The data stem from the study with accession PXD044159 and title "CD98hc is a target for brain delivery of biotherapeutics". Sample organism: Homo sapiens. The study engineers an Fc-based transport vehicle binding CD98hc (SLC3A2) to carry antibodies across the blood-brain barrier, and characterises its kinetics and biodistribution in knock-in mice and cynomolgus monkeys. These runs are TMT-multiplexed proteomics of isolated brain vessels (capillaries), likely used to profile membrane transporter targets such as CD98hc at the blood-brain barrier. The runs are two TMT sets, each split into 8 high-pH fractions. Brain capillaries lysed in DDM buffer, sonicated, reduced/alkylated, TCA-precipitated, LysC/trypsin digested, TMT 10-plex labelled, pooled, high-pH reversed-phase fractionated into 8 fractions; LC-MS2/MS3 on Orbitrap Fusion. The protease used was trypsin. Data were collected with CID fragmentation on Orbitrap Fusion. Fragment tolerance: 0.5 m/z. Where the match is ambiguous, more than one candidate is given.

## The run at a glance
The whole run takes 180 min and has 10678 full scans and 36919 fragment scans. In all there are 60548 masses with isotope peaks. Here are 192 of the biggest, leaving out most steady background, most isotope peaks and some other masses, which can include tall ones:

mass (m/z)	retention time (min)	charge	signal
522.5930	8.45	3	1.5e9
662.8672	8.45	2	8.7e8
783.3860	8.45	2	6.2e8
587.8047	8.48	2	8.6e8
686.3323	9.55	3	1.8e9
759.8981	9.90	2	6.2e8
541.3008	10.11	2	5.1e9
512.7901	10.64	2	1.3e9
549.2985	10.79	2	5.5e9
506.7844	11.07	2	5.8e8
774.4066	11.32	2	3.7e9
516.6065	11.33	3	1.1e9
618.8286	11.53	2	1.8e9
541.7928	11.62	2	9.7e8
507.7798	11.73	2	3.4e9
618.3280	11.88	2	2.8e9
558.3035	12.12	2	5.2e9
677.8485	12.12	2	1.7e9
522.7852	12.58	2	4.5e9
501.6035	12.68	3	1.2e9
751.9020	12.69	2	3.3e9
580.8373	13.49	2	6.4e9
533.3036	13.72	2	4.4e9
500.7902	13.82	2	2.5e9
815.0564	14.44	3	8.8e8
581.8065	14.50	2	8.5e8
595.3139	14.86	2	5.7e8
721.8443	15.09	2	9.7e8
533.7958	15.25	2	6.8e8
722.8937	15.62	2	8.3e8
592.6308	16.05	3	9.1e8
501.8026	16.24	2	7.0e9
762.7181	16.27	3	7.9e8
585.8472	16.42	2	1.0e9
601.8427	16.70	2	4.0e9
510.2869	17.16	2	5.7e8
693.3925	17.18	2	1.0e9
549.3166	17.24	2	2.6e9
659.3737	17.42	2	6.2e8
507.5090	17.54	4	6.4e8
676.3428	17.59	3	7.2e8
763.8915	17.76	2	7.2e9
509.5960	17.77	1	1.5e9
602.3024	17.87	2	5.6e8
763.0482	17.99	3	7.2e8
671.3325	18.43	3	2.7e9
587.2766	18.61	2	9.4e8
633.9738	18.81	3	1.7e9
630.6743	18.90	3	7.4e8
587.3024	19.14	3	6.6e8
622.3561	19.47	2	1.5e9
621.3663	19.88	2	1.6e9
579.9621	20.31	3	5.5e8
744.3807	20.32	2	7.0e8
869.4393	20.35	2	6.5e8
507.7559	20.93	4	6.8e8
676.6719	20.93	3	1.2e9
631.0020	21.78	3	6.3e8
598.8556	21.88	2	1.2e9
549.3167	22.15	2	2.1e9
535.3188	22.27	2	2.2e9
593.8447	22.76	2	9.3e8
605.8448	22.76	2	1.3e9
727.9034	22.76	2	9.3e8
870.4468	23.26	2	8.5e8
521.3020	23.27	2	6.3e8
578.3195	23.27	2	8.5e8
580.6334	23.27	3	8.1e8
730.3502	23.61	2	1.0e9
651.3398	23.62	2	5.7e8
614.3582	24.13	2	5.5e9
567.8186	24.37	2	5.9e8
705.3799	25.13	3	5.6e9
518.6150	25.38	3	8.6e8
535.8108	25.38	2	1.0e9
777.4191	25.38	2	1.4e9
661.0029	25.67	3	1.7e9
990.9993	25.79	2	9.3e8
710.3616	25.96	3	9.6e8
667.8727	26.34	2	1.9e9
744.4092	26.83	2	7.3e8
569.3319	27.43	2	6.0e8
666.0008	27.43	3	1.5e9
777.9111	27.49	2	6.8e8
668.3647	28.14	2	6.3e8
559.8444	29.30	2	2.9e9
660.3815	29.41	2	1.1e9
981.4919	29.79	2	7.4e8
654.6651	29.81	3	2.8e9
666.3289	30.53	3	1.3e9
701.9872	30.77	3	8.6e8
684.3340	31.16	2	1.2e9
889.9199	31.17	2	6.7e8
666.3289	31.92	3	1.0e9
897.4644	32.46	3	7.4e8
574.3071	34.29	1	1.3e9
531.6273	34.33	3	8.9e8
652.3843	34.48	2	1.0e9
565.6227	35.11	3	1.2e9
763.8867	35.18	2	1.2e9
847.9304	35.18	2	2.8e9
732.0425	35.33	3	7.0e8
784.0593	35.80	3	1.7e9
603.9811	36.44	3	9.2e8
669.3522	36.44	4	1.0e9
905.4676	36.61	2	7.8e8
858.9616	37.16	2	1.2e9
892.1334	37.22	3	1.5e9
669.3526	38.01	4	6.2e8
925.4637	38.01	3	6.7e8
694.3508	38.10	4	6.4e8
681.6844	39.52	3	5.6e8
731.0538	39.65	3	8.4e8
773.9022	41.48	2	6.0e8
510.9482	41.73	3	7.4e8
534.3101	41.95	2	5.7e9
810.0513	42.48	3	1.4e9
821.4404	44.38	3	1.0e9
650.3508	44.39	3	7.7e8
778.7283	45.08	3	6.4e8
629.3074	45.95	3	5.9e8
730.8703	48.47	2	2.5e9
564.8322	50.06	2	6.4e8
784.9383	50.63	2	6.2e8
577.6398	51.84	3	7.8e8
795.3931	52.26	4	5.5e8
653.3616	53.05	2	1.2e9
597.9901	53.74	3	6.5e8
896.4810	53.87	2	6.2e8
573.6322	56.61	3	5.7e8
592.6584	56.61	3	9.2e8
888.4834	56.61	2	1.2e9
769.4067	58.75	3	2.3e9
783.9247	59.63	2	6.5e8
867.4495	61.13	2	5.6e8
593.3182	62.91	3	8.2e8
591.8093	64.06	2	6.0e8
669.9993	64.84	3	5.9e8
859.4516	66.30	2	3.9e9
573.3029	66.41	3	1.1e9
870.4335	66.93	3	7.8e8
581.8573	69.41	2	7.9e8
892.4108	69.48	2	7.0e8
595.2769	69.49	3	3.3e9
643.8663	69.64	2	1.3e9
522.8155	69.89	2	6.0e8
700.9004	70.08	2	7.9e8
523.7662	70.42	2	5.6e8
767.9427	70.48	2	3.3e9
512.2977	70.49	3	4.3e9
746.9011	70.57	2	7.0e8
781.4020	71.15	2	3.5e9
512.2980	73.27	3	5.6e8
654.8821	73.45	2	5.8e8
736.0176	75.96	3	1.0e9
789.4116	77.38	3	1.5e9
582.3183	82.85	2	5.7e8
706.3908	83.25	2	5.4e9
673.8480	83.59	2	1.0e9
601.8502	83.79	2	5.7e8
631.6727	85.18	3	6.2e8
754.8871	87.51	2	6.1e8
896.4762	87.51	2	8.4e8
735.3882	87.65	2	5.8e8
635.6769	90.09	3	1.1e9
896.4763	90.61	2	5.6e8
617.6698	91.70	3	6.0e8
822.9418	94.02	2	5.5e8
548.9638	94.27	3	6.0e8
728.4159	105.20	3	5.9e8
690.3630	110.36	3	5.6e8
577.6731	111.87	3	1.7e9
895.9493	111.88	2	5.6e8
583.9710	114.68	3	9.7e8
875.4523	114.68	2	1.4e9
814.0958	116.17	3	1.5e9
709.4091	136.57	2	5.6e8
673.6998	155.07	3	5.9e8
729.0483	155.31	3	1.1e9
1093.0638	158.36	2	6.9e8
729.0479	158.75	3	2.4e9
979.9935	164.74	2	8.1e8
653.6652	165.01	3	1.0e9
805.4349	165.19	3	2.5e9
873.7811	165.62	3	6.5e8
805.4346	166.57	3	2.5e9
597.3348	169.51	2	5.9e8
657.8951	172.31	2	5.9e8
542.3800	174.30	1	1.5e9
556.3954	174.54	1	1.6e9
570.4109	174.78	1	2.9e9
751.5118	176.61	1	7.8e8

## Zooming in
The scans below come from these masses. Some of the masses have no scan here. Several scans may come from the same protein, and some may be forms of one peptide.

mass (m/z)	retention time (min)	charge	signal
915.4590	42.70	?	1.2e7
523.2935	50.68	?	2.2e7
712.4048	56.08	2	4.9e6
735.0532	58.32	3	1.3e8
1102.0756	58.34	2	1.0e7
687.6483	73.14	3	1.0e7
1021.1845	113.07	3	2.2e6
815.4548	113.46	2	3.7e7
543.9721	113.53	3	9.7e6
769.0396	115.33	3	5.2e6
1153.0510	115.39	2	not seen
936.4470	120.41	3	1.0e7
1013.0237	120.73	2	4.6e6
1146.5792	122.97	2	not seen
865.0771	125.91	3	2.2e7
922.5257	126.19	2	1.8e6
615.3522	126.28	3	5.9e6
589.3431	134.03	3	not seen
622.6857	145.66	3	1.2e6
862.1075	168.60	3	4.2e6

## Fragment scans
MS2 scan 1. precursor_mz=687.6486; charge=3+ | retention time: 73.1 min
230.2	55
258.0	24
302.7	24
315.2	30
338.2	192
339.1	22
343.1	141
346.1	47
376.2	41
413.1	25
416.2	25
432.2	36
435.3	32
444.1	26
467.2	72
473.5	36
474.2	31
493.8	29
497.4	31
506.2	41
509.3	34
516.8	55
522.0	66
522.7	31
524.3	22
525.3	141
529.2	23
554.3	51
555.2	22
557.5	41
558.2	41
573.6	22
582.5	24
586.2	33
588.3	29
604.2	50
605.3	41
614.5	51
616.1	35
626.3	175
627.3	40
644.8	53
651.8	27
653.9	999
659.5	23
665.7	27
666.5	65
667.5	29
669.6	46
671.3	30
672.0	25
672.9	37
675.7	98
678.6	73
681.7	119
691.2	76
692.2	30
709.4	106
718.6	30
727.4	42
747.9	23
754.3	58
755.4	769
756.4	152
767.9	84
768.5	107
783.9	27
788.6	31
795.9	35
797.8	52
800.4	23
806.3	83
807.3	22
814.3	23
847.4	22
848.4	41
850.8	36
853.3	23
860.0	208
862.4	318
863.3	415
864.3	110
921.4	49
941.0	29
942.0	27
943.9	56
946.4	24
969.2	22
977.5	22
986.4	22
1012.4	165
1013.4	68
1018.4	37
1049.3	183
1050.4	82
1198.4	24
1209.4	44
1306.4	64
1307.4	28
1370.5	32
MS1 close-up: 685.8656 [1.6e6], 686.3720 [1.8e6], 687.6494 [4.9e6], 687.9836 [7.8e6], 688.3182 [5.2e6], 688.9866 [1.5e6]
Best match: [TMT6plex]-LPGEEPC[Carbamidomethyl]WGDSHEYR
Est. probability: 99%
Protein: ADAMTS-like protein 5 (ADAMTSL5, Q6ZMM2)
Annotation: 315.2 = a1; 338.2 = y2; 343.1 = b1; 432.2 = y7++; 467.2 = y3; 525.3 = y8++; 586.2 = y4-H2O; 604.2 = y4; 626.3 = b4; 627.3 = b4 M+1; 653.9 = y10++; 681.7 = precursor-H2O+++; 691.2 = y5; 692.2 = y5 M+1; 709.4 = y11-H2O++; 755.4 = b5; 756.4 = b5 M+1; 797.8 = b12++; 806.3 = y6; 807.3 = y6 M+1; 860.0 = y14++; 862.4 = b13++; 863.3 = y7; 864.3 = y7 M+1; 1012.4 = b7; 1013.4 = b7 M+1; 1049.3 = y8; 1050.4 = y8 M+1; 1209.4 = y9; 1306.4 = y10; 1307.4 = y10 M+1; 1370.5 = b10

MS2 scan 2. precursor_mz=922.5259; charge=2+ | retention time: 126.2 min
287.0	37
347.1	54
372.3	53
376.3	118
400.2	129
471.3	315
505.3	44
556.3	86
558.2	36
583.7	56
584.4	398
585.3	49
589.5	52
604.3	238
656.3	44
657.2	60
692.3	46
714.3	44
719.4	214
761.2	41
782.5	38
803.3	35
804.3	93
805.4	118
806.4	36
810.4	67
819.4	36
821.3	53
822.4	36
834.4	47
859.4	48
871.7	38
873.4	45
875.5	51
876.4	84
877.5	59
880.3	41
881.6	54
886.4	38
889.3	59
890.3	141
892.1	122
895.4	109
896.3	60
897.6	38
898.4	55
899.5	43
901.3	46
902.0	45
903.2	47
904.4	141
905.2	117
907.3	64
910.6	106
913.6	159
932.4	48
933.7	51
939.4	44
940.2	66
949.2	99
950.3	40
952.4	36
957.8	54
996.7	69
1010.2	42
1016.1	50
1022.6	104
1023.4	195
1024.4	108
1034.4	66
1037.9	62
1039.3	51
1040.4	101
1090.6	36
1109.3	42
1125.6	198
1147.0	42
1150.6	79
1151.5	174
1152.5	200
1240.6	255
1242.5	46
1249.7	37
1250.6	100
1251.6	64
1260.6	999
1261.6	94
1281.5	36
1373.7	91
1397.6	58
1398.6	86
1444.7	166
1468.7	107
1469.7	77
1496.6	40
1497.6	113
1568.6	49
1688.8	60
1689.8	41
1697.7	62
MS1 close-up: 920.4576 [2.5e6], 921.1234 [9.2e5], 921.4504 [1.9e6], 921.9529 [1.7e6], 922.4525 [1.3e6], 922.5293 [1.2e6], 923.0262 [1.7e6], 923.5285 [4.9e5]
Best match: [TMT6plex]-GIALPETVDDVEK[TMT6plex]
Est. probability: 99%
Protein: Solute carrier family 22 member 3 (SLC22A3, O75751)
Annotation: 287.0 = b1; 372.3 = a2; 376.3 = y1; 400.2 = b2; 471.3 = b3; 505.3 = y2; 556.3 = a4; 584.4 = b4; 585.3 = b4 M+1; 604.3 = y3; 719.4 = y4; 782.5 = a6; 810.4 = b6; 834.4 = y5; 913.6 = precursor-H2O++; 1034.4 = y7; 1125.6 = b9; 1240.6 = b10; 1242.5 = y9-H2O; 1260.6 = y9; 1261.6 = y9 M+1; 1373.7 = y10; 1444.7 = y11; 1468.7 = b12; 1469.7 = b12 M+1

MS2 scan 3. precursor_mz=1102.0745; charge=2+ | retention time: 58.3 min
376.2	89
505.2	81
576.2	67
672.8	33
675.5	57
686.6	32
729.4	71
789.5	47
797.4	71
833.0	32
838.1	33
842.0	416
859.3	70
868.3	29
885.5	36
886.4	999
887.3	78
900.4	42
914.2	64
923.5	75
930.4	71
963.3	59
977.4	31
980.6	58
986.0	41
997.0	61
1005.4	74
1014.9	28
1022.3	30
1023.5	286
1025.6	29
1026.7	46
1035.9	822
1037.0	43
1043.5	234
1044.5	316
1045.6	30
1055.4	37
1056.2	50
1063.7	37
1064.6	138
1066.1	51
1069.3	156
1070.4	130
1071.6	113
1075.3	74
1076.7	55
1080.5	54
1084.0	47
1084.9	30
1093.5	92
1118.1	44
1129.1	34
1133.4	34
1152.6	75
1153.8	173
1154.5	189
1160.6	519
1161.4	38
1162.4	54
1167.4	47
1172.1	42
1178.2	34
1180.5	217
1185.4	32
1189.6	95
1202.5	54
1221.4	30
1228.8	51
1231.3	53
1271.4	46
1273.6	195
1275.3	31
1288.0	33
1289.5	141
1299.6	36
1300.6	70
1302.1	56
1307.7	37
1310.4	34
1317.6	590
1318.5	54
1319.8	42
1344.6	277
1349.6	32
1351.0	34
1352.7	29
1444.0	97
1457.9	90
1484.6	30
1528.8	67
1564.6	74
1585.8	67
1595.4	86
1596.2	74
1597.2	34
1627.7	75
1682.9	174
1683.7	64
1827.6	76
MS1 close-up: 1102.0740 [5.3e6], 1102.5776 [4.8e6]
Best match: DQNYPGAIAIHHPNVAEK[TMT6plex]
Est. probability: 99%
Protein: Protease 1 (P15636, Achromobacter lyticus), a common contaminant
Annotation: 376.2 = y1; 505.2 = y2; 576.2 = y3; 672.8 = y10++; 675.5 = y4; 789.5 = y5; 842.0 = y14++; 859.3 = b8; 886.4 = y6; 887.3 = y6 M+1; 923.5 = y15++; 930.4 = b9; 980.6 = y16++; 1005.4 = y7-H2O; 1023.5 = y7; 1043.5 = b10; 1044.5 = y17++; 1160.6 = y8; 1161.4 = y8 M+1; 1180.5 = b11; 1273.6 = y9; 1289.5 = a12; 1299.6 = b12-H2O; 1300.6 = b12-NH3; 1317.6 = b12; 1318.5 = b12 M+1; 1344.6 = y10; 1457.9 = y11; 1585.8 = y13; 1627.7 = b15; 1682.9 = y14; 1683.7 = y14 M+1

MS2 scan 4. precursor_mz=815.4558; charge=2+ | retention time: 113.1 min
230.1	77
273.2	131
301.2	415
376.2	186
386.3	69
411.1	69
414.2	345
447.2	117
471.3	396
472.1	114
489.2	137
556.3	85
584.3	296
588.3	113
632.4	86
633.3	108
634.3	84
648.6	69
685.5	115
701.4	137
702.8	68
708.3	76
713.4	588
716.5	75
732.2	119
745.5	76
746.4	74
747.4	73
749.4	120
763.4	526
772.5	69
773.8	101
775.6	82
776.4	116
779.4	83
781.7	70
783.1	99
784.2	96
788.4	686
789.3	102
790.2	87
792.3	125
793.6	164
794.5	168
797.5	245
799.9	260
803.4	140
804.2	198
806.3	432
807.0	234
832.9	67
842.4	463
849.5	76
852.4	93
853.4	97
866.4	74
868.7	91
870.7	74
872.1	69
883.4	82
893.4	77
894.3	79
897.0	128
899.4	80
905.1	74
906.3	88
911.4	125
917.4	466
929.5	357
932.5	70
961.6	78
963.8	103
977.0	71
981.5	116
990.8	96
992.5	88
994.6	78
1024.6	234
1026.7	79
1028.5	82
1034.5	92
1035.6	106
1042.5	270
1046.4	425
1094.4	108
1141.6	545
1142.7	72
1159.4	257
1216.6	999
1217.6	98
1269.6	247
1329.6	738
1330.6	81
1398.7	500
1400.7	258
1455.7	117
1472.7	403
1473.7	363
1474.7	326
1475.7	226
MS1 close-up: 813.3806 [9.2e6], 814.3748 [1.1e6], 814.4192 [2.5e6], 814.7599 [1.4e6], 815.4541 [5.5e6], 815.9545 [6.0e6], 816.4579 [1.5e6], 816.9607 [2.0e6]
Best match: [TMT6plex]-ALGLEESLVQEGR
Est. probability: 99%
Protein: Microtubule-associated protein 1A (MAP1A, P78559)
Annotation: 273.2 = a1; 301.2 = b1; 386.3 = a2; 414.2 = b2; 471.3 = b3; 489.2 = y4; 556.3 = a4; 584.3 = b4; 588.3 = y5; 685.5 = a5; 701.4 = y6; 713.4 = b5; 788.4 = y7; 789.3 = y7 M+1; 806.3 = precursor-H2O++; 842.4 = b6; 899.4 = y8-H2O; 911.4 = b7-H2O; 917.4 = y8; 929.5 = b7; 1024.6 = b8-H2O; 1028.5 = y9-H2O; 1042.5 = b8; 1046.4 = y9; 1141.6 = b9; 1142.7 = b9 M+1; 1159.4 = y10; 1216.6 = y11; 1217.6 = y11 M+1; 1269.6 = b10; 1329.6 = y12; 1330.6 = y12 M+1; 1398.7 = b11; 1455.7 = b12

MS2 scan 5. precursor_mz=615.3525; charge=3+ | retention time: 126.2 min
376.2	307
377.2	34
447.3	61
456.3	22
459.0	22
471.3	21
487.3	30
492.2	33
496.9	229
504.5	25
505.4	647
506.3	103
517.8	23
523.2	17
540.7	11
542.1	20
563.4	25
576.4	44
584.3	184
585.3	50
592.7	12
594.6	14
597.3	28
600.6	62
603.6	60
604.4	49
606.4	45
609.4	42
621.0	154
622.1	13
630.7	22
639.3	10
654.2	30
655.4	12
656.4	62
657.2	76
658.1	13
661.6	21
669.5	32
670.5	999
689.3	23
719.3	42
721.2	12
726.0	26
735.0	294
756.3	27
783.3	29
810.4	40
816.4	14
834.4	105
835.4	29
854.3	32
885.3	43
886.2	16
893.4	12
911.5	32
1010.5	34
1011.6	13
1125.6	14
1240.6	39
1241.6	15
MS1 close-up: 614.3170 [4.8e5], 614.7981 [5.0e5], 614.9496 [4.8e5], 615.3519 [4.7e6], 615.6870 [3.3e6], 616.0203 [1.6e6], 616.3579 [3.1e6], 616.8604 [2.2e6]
The same neutral mass as scan 2, in a different charge state and at about the same time. Recurring here: scan 2's b4, b6, b9, b10, y1, y2, y4 and y5.
Best match: [TMT6plex]-GIALPETVDDVEK[TMT6plex]
Est. probability: 99%
Protein: Solute carrier family 22 member 3 (SLC22A3, O75751)
Annotation: 376.2 = y1; 377.2 = y1 M+1; 456.3 = b7++; 471.3 = b3; 487.3 = y2-H2O; 496.9 = b8-H2O++; 505.4 = y2; 506.3 = y2 M+1; 517.8 = y7++; 563.4 = b9++; 584.3 = b4; 585.3 = b4 M+1; 621.0 = b10++; 630.7 = y9++; 670.5 = b11++; 719.3 = y4; 735.0 = b12++; 810.4 = b6; 834.4 = y5; 835.4 = y5 M+1; 911.5 = b7; 1010.5 = b8; 1011.6 = b8 M+1; 1125.6 = b9; 1240.6 = b10; 1241.6 = b10 M+1

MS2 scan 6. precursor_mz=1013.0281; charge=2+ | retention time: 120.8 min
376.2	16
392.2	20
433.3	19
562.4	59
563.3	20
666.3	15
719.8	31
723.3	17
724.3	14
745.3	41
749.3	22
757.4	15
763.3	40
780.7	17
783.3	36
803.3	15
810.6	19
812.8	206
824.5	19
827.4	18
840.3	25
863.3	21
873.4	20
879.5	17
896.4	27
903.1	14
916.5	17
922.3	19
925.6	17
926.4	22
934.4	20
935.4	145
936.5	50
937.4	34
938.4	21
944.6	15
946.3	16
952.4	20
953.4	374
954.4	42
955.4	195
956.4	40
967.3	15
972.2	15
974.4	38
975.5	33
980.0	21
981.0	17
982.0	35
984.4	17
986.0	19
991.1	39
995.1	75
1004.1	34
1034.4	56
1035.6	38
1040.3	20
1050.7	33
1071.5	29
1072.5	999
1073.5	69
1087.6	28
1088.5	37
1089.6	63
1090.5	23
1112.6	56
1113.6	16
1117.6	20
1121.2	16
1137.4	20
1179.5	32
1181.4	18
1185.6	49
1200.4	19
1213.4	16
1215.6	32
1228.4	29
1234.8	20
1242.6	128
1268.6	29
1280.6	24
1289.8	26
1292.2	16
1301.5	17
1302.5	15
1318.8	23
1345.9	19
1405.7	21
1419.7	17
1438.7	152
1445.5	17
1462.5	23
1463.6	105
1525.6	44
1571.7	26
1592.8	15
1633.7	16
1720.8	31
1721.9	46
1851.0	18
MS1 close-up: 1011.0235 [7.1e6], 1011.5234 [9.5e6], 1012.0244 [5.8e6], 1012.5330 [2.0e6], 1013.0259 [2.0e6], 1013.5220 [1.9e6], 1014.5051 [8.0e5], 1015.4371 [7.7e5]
Best match: WLAESPVGLPPEEEDK[TMT6plex]
Est. probability: 98%
Protein: Microtubule-associated protein 1A (MAP1A, P78559)
Annotation: 376.2 = y1; 719.8 = y11++; 749.3 = y4; 763.3 = y12++; 783.3 = b7; 840.3 = b8; 863.3 = y14++; 935.4 = b9-H2O; 936.5 = b9-H2O M+1; 953.4 = b9; 954.4 = b9 M+1; 1004.1 = precursor-H2O++; 1072.5 = y7; 1073.5 = y7 M+1; 1185.6 = y8; 1242.6 = y9; 1405.7 = b13; 1438.7 = y11; 1525.6 = y12

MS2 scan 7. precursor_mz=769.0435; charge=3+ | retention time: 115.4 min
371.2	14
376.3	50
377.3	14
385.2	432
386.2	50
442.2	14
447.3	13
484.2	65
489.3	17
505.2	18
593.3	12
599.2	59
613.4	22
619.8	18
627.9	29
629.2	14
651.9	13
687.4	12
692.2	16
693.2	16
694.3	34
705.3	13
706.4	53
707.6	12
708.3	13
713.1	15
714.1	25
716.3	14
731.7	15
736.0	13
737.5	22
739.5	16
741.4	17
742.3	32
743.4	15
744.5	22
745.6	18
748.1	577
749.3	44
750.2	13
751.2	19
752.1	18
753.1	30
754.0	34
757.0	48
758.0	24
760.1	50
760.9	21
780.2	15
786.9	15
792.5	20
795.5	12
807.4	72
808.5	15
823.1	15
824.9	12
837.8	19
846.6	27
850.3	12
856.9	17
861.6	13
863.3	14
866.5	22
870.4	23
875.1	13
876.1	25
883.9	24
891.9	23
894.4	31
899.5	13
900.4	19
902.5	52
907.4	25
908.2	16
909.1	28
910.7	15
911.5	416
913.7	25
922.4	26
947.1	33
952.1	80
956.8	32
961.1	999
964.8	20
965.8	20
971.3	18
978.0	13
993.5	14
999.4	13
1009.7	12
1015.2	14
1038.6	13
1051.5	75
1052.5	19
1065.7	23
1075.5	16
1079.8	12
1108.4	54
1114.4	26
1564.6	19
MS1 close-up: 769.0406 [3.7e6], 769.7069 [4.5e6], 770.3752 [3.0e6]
Best match: [TMT6plex]-ESTFLDEGPDDEQEVPLR
Est. probability: 90%
Protein: Microtubule-associated protein 1A (MAP1A, P78559)
Annotation: 385.2 = y3; 386.2 = y3 M+1; 484.2 = y4; 599.2 = y10++; 613.4 = y5; 627.9 = y11++; 694.3 = b4; 807.4 = b5; 808.5 = b5 M+1; 870.4 = y7; 894.4 = a6; 911.5 = b14++; 922.4 = b6; 961.1 = b15++; 964.8 = y17-H2O++; 1051.5 = b7; 1052.5 = b7 M+1; 1108.4 = b8

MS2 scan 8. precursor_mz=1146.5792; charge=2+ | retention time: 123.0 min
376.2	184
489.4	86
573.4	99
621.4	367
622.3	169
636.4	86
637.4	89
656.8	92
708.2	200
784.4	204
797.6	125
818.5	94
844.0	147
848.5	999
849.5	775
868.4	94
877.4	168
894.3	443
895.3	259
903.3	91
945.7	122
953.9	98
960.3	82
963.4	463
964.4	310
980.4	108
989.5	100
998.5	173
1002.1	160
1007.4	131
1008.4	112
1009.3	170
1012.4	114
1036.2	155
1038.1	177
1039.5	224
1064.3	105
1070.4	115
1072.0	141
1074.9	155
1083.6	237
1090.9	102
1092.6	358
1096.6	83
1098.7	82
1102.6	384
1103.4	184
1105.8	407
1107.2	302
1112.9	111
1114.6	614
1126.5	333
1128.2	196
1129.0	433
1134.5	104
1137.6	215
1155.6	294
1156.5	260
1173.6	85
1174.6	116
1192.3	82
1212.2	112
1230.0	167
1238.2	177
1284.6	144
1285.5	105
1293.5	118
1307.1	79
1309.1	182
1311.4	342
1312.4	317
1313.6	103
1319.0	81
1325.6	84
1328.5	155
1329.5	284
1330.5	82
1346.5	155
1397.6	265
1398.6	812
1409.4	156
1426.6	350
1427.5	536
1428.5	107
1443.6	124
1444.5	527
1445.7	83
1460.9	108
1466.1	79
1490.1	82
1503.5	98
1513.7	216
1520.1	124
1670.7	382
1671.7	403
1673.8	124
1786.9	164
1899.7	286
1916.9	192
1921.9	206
Best match: [TMT6plex]-YIDSADLEPITSQ[Deamidated]EEPVR
Est. probability: 30%
Protein: CTP synthase 1 (CTPS1, P17812), if the peptide is right
Annotation: 621.4 = b3; 622.3 = b3 M+1; 708.2 = b4; 894.3 = b6; 895.3 = b6 M+1; 1007.4 = b7; 1137.6 = precursor-H2O++; 1285.5 = y11; 1328.5 = b10-H2O; 1346.5 = b10; 1398.6 = y12; 1513.7 = y13; 1671.7 = y15; 1899.7 = y17; 1921.9 = b15

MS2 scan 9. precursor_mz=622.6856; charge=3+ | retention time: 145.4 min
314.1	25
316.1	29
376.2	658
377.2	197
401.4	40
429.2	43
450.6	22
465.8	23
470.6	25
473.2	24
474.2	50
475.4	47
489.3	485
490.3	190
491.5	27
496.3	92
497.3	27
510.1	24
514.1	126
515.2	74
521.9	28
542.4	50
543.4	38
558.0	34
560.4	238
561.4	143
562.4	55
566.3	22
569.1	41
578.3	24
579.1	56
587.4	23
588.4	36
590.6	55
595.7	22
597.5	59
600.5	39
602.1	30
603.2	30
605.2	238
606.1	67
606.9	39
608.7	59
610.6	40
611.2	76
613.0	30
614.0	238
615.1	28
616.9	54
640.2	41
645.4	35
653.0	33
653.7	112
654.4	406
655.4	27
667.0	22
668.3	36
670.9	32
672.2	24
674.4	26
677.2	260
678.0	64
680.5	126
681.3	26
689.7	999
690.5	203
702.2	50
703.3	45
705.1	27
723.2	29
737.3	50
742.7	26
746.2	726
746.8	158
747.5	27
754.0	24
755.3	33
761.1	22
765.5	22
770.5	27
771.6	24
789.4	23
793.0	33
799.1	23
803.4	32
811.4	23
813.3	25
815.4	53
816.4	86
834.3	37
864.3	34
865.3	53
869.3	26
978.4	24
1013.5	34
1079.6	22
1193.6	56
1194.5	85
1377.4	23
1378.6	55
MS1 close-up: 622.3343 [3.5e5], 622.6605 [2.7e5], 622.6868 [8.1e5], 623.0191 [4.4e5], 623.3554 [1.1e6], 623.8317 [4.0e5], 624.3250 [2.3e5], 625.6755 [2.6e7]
Best match: SPESLPGPALEDIAIK[TMT6plex]
Est. probability: 99%
Protein: Microtubule-associated protein 1A (MAP1A, P78559)
Annotation: 314.1 = b3; 376.2 = y1; 377.2 = y1 M+1; 489.3 = y2; 490.3 = y2 M+1; 496.3 = b5-H2O; 497.3 = b5-H2O M+1; 514.1 = b5; 560.4 = y3; 611.2 = b6; 653.7 = b13++; 668.3 = b7; 677.2 = y11++; 680.5 = b14-H2O++; 689.7 = b14++; 746.2 = b15++

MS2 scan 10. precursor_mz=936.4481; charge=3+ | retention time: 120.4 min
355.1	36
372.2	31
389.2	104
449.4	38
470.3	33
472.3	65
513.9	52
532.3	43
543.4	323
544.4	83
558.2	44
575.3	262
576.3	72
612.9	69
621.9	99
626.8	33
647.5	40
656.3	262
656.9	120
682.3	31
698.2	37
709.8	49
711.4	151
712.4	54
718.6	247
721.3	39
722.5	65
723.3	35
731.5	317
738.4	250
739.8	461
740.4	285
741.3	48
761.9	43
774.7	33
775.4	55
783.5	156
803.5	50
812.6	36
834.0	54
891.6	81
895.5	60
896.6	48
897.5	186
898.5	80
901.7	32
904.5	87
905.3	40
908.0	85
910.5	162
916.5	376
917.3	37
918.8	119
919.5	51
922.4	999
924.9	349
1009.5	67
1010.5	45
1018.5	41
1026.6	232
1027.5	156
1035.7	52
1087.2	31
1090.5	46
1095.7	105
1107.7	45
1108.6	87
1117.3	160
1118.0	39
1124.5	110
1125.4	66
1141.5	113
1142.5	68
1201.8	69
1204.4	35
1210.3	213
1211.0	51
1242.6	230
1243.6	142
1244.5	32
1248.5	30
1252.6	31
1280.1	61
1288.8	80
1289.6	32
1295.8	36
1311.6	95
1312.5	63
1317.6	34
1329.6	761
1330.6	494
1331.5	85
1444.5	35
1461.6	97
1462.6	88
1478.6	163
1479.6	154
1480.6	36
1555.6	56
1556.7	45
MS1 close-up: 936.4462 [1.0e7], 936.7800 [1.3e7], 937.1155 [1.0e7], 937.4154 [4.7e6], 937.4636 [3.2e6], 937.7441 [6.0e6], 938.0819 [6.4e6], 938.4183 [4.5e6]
Best match: [TMT6plex]-ELAPAWEDTSPEQDN[Deamidated]RYWRGR with an M+1 precursor
Est. probability: 50%
Close rivals: [TMT6plex]-ELAPAWEDTSPEQ[Deamidated]DNRYWRGR with an M+1 precursor 15%
Protein: Microtubule-associated protein 1A (MAP1A, P78559), if the peptide is right
Annotation under the best match: 472.3 = b2; 543.4 = b3; 544.4 = b3 M+1; 621.9 = b9++; 656.3 = b10-H2O++; 711.4 = b5; 712.4 = b5 M+1; 739.8 = y11++; 897.5 = b6; 898.5 = b6 M+1; 1026.6 = b7; 1027.5 = b7 M+1; 1117.3 = b17++; 1141.5 = b8; 1142.5 = b8 M+1; 1210.3 = b18++; 1242.6 = b9; 1243.6 = b9 M+1; 1329.6 = b10; 1330.6 = b10 M+1; 1555.6 = b12; 1556.7 = b12 M+1

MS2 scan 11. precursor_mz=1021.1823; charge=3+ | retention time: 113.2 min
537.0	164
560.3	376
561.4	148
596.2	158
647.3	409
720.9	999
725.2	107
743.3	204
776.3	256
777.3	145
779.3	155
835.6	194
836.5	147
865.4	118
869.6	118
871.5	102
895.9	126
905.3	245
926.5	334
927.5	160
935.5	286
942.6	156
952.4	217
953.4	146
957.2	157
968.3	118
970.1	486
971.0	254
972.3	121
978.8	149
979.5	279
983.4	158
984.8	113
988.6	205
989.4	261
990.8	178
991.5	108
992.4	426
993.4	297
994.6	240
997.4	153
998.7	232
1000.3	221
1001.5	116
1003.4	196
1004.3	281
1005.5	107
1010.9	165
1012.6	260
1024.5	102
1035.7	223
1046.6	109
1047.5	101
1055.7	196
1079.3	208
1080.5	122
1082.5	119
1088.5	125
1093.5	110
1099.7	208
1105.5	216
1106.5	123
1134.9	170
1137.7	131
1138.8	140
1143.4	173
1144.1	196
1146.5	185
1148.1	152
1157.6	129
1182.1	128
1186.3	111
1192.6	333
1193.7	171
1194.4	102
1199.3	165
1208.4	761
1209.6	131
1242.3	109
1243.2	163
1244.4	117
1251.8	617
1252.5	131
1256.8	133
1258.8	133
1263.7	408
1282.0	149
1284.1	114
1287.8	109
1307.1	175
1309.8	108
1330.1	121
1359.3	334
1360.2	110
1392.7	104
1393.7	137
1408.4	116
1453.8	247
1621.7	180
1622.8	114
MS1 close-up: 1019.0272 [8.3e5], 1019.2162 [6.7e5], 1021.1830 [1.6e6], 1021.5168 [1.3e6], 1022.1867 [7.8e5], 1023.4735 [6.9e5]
Best match: [TMT6plex]-DRWPEVSPEDTQSLSLSEESPSK[TMT6plex]
Est. probability: 99%
Protein: Microtubule-associated protein 1A (MAP1A, P78559)
Annotation: 560.3 = y3; 561.4 = y3 M+1; 647.3 = y4; 720.9 = b10++; 776.3 = y5; 777.3 = y5 M+1; 835.6 = b12++; 905.3 = y6; 926.5 = b14-H2O++; 935.5 = b14++; 970.1 = b15-H2O++; 992.4 = y7; 993.4 = y7 M+1; 1012.6 = b6; 1035.7 = b16++; 1088.5 = y8-NH3; 1105.5 = y8; 1106.5 = y8 M+1; 1192.6 = y9; 1193.7 = y9 M+1; 1208.4 = b19++; 1251.8 = b20++; 1359.3 = y22++; 1392.7 = y11; 1621.7 = y13; 1622.8 = y13 M+1

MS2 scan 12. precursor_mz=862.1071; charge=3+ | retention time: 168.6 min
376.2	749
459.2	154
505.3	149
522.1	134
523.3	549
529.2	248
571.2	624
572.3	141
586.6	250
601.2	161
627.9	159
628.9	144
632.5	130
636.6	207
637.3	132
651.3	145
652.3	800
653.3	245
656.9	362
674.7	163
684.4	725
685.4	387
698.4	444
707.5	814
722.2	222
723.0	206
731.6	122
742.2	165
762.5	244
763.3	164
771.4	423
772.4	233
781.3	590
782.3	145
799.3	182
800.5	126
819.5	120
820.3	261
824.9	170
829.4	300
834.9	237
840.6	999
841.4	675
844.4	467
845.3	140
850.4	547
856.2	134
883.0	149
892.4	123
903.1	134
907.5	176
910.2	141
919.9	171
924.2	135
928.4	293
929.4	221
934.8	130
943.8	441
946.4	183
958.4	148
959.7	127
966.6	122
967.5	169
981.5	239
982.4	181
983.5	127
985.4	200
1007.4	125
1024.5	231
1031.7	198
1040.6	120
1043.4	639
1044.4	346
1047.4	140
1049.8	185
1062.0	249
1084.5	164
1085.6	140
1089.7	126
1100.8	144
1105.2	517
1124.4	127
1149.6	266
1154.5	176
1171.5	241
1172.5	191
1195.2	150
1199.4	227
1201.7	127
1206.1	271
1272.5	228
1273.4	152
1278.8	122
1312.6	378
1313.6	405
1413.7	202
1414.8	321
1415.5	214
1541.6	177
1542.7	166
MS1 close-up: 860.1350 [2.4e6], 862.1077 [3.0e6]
Best match: [TMT6plex]-ELVLSSPEDLTQDFEEM[Oxidation]K[TMT6plex]
Est. probability: 99%
Protein: Microtubule-associated protein 1A (MAP1A, P78559)
Annotation: 376.2 = y1; 505.3 = y2-H2O; 523.3 = y2; 571.2 = b3; 572.3 = b3 M+1; 652.3 = y3; 653.3 = y3 M+1; 656.9 = b10++; 684.4 = b4; 685.4 = b4 M+1; 698.4 = b11-H2O++; 707.5 = b11++; 762.5 = b12-H2O++; 771.4 = b5 or b12++; 781.3 = y4; 782.3 = y4 M+1; 829.4 = b13++; 856.2 = precursor-H2O+++; 907.5 = y13++; 928.4 = y5; 929.4 = y5 M+1; 1007.4 = y15++; 1031.7 = b16++; 1043.4 = y6; 1044.4 = y6 M+1; 1084.5 = b8; 1085.6 = b8 M+1; 1105.2 = b17++; 1171.5 = y7; 1172.5 = y7 M+1; 1272.5 = y8; 1273.4 = y8 M+1; 1312.6 = b10; 1413.7 = b11

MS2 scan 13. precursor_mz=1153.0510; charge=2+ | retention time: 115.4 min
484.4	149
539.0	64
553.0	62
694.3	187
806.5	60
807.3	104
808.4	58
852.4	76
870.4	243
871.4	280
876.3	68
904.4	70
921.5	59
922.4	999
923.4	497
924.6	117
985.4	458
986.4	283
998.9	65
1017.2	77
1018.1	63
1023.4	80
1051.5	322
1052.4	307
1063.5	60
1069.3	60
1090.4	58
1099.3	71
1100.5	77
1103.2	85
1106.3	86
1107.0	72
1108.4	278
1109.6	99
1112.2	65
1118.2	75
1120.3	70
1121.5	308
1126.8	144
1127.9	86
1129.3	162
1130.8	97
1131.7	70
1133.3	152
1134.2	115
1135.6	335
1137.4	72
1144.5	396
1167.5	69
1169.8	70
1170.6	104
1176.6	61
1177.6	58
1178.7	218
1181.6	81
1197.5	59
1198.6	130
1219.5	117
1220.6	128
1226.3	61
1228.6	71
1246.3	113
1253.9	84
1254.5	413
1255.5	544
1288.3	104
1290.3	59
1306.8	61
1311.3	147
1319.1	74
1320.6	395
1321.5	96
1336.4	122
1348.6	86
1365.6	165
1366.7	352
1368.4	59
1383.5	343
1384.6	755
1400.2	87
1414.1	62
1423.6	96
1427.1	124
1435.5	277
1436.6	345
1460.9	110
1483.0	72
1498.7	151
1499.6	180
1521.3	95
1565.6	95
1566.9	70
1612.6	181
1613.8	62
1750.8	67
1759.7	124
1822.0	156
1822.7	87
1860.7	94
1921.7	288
The same neutral mass as scan 7, at another charge and at about the same time. Shared peaks include that scan's b4, b5, b6, b7, b8 and y7.
Best match: [TMT6plex]-ESTFLDEGPDDEQEVPLR
Est. probability: 99%
Protein: Microtubule-associated protein 1A (MAP1A, P78559)
Annotation: 694.3 = b4; 806.5 = y14++; 807.3 = b5; 808.4 = b5 M+1; 852.4 = y7-H2O; 870.4 = y7; 904.4 = b6-H2O; 921.5 = y16-H2O++; 922.4 = b6; 923.4 = b6 M+1; 985.4 = y8; 986.4 = y8 M+1; 1051.5 = b7; 1090.4 = b8-H2O; 1100.5 = y9; 1108.4 = b8; 1109.6 = b8 M+1; 1144.5 = precursor-H2O++; 1197.5 = y10; 1254.5 = y11; 1320.6 = b10; 1321.5 = b10 M+1; 1365.6 = y12-H2O; 1383.5 = y12; 1435.5 = b11; 1498.7 = y13

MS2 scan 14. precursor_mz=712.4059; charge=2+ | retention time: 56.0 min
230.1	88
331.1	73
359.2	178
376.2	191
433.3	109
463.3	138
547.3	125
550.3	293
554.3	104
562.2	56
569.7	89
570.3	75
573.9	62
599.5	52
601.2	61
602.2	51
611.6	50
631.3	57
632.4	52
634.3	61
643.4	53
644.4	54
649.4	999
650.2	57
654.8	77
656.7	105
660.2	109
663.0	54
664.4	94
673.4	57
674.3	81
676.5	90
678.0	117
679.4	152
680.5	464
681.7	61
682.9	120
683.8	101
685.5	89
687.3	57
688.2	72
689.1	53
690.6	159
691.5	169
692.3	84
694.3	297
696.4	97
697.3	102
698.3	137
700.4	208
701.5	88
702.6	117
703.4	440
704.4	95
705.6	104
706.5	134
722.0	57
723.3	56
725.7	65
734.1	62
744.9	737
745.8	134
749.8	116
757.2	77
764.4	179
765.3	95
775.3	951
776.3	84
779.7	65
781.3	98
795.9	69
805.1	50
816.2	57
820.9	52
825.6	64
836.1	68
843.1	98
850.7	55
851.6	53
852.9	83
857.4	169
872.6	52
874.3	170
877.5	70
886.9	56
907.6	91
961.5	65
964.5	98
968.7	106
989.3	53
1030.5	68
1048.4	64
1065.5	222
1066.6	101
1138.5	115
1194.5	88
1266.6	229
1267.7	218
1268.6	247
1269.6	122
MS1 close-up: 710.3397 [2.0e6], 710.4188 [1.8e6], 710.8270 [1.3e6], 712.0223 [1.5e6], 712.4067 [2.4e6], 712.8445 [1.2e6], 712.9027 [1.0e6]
Best match: [TMT6plex]-ETSLDVSSK[TMT6plex]
Est. probability: 99%
Protein: Microtubule-associated protein 1A (MAP1A, P78559)
Annotation: 331.1 = a1; 359.2 = b1 or y1-NH3; 376.2 = y1; 463.3 = y2; 547.3 = b3; 550.3 = y3; 631.3 = y4-H2O; 649.4 = y4; 650.2 = y4 M+1; 660.2 = b4; 703.4 = precursor-H2O++; 764.4 = y5; 765.3 = y5 M+1; 775.3 = b5; 776.3 = b5 M+1; 874.3 = b6; 877.5 = y6; 961.5 = b7; 964.5 = y7; 1030.5 = b8-H2O; 1048.4 = b8; 1065.5 = y8; 1066.6 = y8 M+1

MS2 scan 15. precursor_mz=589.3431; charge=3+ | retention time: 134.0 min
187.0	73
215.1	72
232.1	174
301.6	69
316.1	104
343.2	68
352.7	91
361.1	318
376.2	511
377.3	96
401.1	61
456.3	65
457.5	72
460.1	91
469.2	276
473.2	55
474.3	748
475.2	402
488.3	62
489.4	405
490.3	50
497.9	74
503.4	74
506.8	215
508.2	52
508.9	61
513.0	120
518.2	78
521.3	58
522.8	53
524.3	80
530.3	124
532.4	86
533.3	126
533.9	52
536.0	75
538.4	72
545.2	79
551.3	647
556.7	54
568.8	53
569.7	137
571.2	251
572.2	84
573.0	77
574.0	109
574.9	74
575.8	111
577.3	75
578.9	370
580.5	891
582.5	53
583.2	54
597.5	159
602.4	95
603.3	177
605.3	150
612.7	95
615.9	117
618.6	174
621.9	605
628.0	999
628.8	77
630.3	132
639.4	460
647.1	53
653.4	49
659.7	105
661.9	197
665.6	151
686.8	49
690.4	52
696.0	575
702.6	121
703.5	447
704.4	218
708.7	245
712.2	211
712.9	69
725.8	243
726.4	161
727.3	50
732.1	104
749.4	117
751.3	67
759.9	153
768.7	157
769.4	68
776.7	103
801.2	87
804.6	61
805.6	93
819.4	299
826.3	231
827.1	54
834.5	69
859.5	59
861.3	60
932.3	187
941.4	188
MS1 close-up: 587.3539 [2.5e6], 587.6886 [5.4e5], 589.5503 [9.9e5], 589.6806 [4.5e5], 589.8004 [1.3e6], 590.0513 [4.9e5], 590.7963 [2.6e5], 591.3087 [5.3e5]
Best match: DVTPPPETEVVLIK[TMT6plex]
Est. probability: 99%
Protein: Microtubule-associated protein 4 (MAP4, P27816)
Annotation: 187.0 = a2; 215.1 = b2; 316.1 = b3; 376.2 = y1; 377.3 = y1 M+1; 489.4 = y2; 490.3 = y2 M+1; 533.3 = b10++; 574.0 = b11-H2O++; 580.5 = y8++; 602.4 = y3; 639.4 = b12++; 696.0 = b13++; 725.8 = y11++; 776.7 = y12++; 826.3 = y13++

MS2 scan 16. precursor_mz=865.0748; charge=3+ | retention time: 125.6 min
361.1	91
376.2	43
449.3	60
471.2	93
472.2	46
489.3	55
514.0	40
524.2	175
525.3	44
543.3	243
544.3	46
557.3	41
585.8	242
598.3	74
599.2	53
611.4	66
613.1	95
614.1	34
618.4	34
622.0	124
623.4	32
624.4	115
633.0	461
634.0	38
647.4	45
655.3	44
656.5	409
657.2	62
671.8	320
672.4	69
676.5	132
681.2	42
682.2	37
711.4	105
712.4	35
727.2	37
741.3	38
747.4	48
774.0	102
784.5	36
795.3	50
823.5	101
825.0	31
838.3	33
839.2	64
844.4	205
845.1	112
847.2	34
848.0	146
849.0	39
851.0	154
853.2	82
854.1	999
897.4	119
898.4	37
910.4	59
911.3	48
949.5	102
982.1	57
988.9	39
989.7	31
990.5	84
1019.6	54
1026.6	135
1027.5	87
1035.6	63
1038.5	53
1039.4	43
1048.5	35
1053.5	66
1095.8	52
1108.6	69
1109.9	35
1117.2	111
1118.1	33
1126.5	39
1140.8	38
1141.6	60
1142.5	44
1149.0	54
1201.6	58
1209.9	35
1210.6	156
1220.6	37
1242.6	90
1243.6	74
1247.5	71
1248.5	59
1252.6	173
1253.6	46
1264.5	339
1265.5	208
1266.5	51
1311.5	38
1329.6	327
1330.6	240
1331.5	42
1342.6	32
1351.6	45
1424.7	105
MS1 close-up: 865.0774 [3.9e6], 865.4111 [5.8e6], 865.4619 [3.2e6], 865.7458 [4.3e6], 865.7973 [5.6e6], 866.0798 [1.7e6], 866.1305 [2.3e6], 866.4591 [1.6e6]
Best match: [TMT6plex]-ELAPAWEDTSPEQDNR[Deamidated]YWR
Est. probability: 95%
Protein: Microtubule-associated protein 1A (MAP1A, P78559)
Annotation: 361.1 = y2; 524.2 = y3; 543.3 = b3; 544.3 = b3 M+1; 622.0 = b9++; 633.0 = y9++; 656.5 = b10-H2O++; 676.5 = y10++; 681.2 = y4; 711.4 = b5; 712.4 = b5 M+1; 784.5 = y12++; 795.3 = y5; 897.4 = b6; 898.4 = b6 M+1; 910.4 = y6; 1026.6 = b7 or b16-H2O++; 1035.6 = b16++; 1038.5 = y7; 1039.4 = y7 M+1; 1117.2 = b17++; 1141.6 = b8; 1142.5 = b8 M+1; 1242.6 = b9; 1243.6 = b9 M+1; 1264.5 = y9; 1265.5 = y9 M+1; 1329.6 = b10; 1330.6 = b10 M+1; 1351.6 = y10

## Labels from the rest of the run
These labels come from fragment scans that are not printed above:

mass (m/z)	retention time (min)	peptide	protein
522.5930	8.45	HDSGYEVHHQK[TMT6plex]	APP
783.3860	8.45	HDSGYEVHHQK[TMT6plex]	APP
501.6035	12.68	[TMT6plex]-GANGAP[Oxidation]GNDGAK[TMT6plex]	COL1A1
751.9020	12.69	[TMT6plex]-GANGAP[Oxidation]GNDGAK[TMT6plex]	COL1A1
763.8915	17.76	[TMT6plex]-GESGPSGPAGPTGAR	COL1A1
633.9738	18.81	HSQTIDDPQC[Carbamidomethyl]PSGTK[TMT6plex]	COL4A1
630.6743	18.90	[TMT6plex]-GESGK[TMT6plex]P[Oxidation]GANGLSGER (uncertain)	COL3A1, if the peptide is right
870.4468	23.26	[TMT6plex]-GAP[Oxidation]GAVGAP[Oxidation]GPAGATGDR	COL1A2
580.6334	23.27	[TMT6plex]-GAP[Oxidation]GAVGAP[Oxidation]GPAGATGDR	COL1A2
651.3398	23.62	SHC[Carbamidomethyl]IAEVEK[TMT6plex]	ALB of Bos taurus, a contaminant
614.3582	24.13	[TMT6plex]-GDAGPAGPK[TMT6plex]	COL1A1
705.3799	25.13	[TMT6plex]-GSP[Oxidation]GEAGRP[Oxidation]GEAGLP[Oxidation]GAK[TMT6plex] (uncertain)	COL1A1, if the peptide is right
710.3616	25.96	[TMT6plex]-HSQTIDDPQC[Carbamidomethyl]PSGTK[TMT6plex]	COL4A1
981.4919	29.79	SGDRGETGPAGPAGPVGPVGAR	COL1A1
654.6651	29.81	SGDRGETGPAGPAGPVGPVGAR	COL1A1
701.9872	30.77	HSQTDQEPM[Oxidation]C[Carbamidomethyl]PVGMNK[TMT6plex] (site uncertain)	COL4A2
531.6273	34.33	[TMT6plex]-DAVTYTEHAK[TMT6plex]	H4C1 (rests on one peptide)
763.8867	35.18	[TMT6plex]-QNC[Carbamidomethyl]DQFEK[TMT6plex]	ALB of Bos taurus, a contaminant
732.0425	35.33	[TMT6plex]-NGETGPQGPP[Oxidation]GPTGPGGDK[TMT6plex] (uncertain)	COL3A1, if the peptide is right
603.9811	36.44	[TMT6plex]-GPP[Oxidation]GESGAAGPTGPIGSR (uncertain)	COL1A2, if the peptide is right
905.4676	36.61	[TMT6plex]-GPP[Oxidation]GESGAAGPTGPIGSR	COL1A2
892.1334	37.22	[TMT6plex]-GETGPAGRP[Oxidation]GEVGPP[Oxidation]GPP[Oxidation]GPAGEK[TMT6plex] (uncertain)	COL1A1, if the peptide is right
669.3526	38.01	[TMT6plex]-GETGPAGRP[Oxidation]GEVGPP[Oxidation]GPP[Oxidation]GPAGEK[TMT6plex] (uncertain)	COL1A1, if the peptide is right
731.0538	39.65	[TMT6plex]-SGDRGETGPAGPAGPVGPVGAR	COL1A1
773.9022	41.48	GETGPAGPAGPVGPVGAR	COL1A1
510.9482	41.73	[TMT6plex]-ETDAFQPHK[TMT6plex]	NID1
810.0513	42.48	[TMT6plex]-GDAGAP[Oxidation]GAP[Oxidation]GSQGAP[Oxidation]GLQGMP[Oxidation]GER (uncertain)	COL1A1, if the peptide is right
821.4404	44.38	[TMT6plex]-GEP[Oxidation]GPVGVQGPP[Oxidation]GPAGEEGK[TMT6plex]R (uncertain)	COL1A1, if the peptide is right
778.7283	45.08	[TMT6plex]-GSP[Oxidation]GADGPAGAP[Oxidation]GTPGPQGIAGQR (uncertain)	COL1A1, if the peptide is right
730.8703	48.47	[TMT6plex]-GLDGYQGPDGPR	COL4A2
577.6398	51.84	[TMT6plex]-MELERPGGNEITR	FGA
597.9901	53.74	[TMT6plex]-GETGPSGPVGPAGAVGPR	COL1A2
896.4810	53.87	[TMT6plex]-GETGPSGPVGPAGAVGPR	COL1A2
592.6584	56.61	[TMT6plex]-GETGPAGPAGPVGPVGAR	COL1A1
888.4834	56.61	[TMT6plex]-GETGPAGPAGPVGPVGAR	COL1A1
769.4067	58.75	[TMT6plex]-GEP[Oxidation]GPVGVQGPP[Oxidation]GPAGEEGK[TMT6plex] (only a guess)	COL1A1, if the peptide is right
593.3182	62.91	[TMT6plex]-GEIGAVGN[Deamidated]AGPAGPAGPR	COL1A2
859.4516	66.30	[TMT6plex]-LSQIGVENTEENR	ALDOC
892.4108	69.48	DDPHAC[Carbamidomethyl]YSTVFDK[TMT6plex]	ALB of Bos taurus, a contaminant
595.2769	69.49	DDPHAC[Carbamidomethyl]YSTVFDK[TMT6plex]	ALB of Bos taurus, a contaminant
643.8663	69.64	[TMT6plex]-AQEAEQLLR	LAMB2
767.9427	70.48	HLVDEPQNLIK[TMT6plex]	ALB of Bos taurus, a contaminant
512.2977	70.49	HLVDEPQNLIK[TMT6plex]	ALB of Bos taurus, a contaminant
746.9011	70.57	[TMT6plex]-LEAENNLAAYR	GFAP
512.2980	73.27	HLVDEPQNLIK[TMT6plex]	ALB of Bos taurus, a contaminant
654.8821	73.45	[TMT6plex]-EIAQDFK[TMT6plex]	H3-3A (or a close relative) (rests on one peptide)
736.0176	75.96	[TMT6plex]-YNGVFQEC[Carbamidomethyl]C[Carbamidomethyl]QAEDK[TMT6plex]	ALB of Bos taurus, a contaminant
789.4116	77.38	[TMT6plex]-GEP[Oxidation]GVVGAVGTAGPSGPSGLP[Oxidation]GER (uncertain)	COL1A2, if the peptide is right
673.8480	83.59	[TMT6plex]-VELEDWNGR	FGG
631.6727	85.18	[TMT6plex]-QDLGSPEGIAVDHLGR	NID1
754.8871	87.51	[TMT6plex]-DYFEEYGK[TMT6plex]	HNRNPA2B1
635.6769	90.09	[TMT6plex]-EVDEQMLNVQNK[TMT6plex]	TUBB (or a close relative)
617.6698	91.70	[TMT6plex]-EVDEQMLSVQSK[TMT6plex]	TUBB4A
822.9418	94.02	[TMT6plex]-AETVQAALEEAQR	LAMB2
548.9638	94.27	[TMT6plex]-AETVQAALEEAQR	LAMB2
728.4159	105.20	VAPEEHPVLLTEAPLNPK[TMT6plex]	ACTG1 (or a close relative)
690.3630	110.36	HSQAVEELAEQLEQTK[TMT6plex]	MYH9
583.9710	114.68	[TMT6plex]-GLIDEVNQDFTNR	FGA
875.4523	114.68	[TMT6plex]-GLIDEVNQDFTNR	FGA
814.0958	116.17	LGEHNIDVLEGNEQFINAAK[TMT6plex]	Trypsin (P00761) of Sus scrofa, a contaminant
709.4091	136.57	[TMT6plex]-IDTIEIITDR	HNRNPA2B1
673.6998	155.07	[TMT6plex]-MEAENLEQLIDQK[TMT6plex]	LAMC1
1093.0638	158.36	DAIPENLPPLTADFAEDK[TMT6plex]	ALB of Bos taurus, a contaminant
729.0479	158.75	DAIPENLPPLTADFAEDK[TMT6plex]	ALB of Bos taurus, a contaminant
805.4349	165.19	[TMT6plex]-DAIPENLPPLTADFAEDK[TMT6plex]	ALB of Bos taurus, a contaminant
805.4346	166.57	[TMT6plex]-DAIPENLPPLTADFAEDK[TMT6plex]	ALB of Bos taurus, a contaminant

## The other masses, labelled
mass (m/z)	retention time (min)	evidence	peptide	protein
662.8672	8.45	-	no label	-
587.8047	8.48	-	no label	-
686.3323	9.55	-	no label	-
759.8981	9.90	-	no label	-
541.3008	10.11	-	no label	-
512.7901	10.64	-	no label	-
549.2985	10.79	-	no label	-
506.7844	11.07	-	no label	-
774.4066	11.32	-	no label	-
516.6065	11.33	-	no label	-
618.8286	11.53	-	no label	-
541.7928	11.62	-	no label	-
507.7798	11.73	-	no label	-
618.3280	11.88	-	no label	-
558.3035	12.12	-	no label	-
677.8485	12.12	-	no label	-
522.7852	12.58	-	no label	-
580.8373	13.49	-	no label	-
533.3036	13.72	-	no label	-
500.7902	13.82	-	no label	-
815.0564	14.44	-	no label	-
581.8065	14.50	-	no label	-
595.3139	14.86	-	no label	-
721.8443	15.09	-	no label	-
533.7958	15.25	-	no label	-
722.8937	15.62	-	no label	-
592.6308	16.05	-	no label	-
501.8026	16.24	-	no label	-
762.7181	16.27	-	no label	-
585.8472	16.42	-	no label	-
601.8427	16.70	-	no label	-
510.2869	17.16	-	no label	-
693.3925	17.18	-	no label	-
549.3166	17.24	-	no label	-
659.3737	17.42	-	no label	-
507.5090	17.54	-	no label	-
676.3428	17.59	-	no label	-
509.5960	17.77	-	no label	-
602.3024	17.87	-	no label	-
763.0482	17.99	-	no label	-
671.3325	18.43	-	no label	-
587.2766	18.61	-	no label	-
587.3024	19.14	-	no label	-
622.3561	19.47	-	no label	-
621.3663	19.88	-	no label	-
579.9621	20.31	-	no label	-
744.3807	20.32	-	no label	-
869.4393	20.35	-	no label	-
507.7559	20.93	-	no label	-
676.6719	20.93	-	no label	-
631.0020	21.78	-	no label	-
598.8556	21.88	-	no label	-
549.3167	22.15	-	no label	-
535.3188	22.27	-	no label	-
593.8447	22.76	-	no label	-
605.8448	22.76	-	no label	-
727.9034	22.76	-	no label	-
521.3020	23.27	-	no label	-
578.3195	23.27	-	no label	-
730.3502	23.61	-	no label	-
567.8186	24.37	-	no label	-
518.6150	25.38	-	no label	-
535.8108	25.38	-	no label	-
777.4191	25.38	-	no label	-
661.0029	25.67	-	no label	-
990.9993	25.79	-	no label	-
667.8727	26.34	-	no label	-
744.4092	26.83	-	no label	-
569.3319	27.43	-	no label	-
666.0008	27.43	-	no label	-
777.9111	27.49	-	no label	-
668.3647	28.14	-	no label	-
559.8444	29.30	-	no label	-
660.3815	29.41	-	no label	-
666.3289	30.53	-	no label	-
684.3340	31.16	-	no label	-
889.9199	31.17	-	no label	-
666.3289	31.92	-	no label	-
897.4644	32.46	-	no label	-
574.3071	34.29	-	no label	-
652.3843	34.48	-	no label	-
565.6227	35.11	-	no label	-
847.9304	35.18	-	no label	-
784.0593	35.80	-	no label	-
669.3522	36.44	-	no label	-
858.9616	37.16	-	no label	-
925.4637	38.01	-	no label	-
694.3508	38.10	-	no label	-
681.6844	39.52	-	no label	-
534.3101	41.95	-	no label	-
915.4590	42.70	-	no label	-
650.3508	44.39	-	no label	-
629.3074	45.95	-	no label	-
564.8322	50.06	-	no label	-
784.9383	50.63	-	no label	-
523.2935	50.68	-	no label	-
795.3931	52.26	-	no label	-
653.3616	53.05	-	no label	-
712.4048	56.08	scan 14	[TMT6plex]-ETSLDVSSK[TMT6plex]	MAP1A
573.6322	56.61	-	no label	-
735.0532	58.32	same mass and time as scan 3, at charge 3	DQNYPGAIAIHHPNVAEK[TMT6plex]	Protease 1 (P15636) of Achromobacter lyticus, a contaminant
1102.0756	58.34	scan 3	DQNYPGAIAIHHPNVAEK[TMT6plex]	Protease 1 (P15636) of Achromobacter lyticus, a contaminant
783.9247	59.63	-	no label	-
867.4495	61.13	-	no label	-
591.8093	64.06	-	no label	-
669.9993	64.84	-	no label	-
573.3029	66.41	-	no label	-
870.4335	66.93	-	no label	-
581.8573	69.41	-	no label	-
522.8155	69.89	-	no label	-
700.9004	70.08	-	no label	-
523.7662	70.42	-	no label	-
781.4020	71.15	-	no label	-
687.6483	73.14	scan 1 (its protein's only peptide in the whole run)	[TMT6plex]-LPGEEPC[Carbamidomethyl]WGDSHEYR	ADAMTSL5 (rests on one peptide)
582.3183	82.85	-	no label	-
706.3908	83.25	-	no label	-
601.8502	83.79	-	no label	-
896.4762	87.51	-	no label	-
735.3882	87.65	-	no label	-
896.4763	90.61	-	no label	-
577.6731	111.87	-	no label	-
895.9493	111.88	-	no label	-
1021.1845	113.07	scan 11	[TMT6plex]-DRWPEVSPEDTQSLSLSEESPSK[TMT6plex]	MAP1A
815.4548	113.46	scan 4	[TMT6plex]-ALGLEESLVQEGR	MAP1A
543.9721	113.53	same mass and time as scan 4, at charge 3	[TMT6plex]-ALGLEESLVQEGR	MAP1A
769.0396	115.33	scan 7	[TMT6plex]-ESTFLDEGPDDEQEVPLR	MAP1A
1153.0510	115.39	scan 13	[TMT6plex]-ESTFLDEGPDDEQEVPLR	MAP1A
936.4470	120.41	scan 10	[TMT6plex]-ELAPAWEDTSPEQDN[Deamidated]RYWRGR with an M+1 precursor (uncertain)	MAP1A, if the peptide is right
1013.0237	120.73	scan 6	WLAESPVGLPPEEEDK[TMT6plex]	MAP1A
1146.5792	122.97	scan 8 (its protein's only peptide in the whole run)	[TMT6plex]-YIDSADLEPITSQ[Deamidated]EEPVR (only a guess)	CTPS1, if the peptide is right (rests on one peptide)
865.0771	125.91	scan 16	[TMT6plex]-ELAPAWEDTSPEQDNR[Deamidated]YWR	MAP1A
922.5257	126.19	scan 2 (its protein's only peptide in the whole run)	[TMT6plex]-GIALPETVDDVEK[TMT6plex]	SLC22A3 (rests on one peptide)
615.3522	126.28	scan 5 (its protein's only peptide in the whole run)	[TMT6plex]-GIALPETVDDVEK[TMT6plex]	SLC22A3 (rests on one peptide)
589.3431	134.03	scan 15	DVTPPPETEVVLIK[TMT6plex]	MAP4
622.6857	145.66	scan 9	SPESLPGPALEDIAIK[TMT6plex]	MAP1A
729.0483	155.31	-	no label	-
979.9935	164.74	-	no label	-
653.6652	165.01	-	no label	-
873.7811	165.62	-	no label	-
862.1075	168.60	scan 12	[TMT6plex]-ELVLSSPEDLTQDFEEM[Oxidation]K[TMT6plex]	MAP1A
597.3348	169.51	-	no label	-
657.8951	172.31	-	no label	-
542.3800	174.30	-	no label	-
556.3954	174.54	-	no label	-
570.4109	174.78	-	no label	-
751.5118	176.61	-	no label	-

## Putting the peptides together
- Scans 4, 6, 7, 9, 11, 12, 13, 14 and 16: 8 peptides of Microtubule-associated protein 1A (MAP1A, P78559). These scans cover residues 522-539, 1184-1215, 1326-1341, 1620-1632, 1666-1684, 1726-1743 and 1772-1787 of its 2803 residues. Scan 10 may belong here too.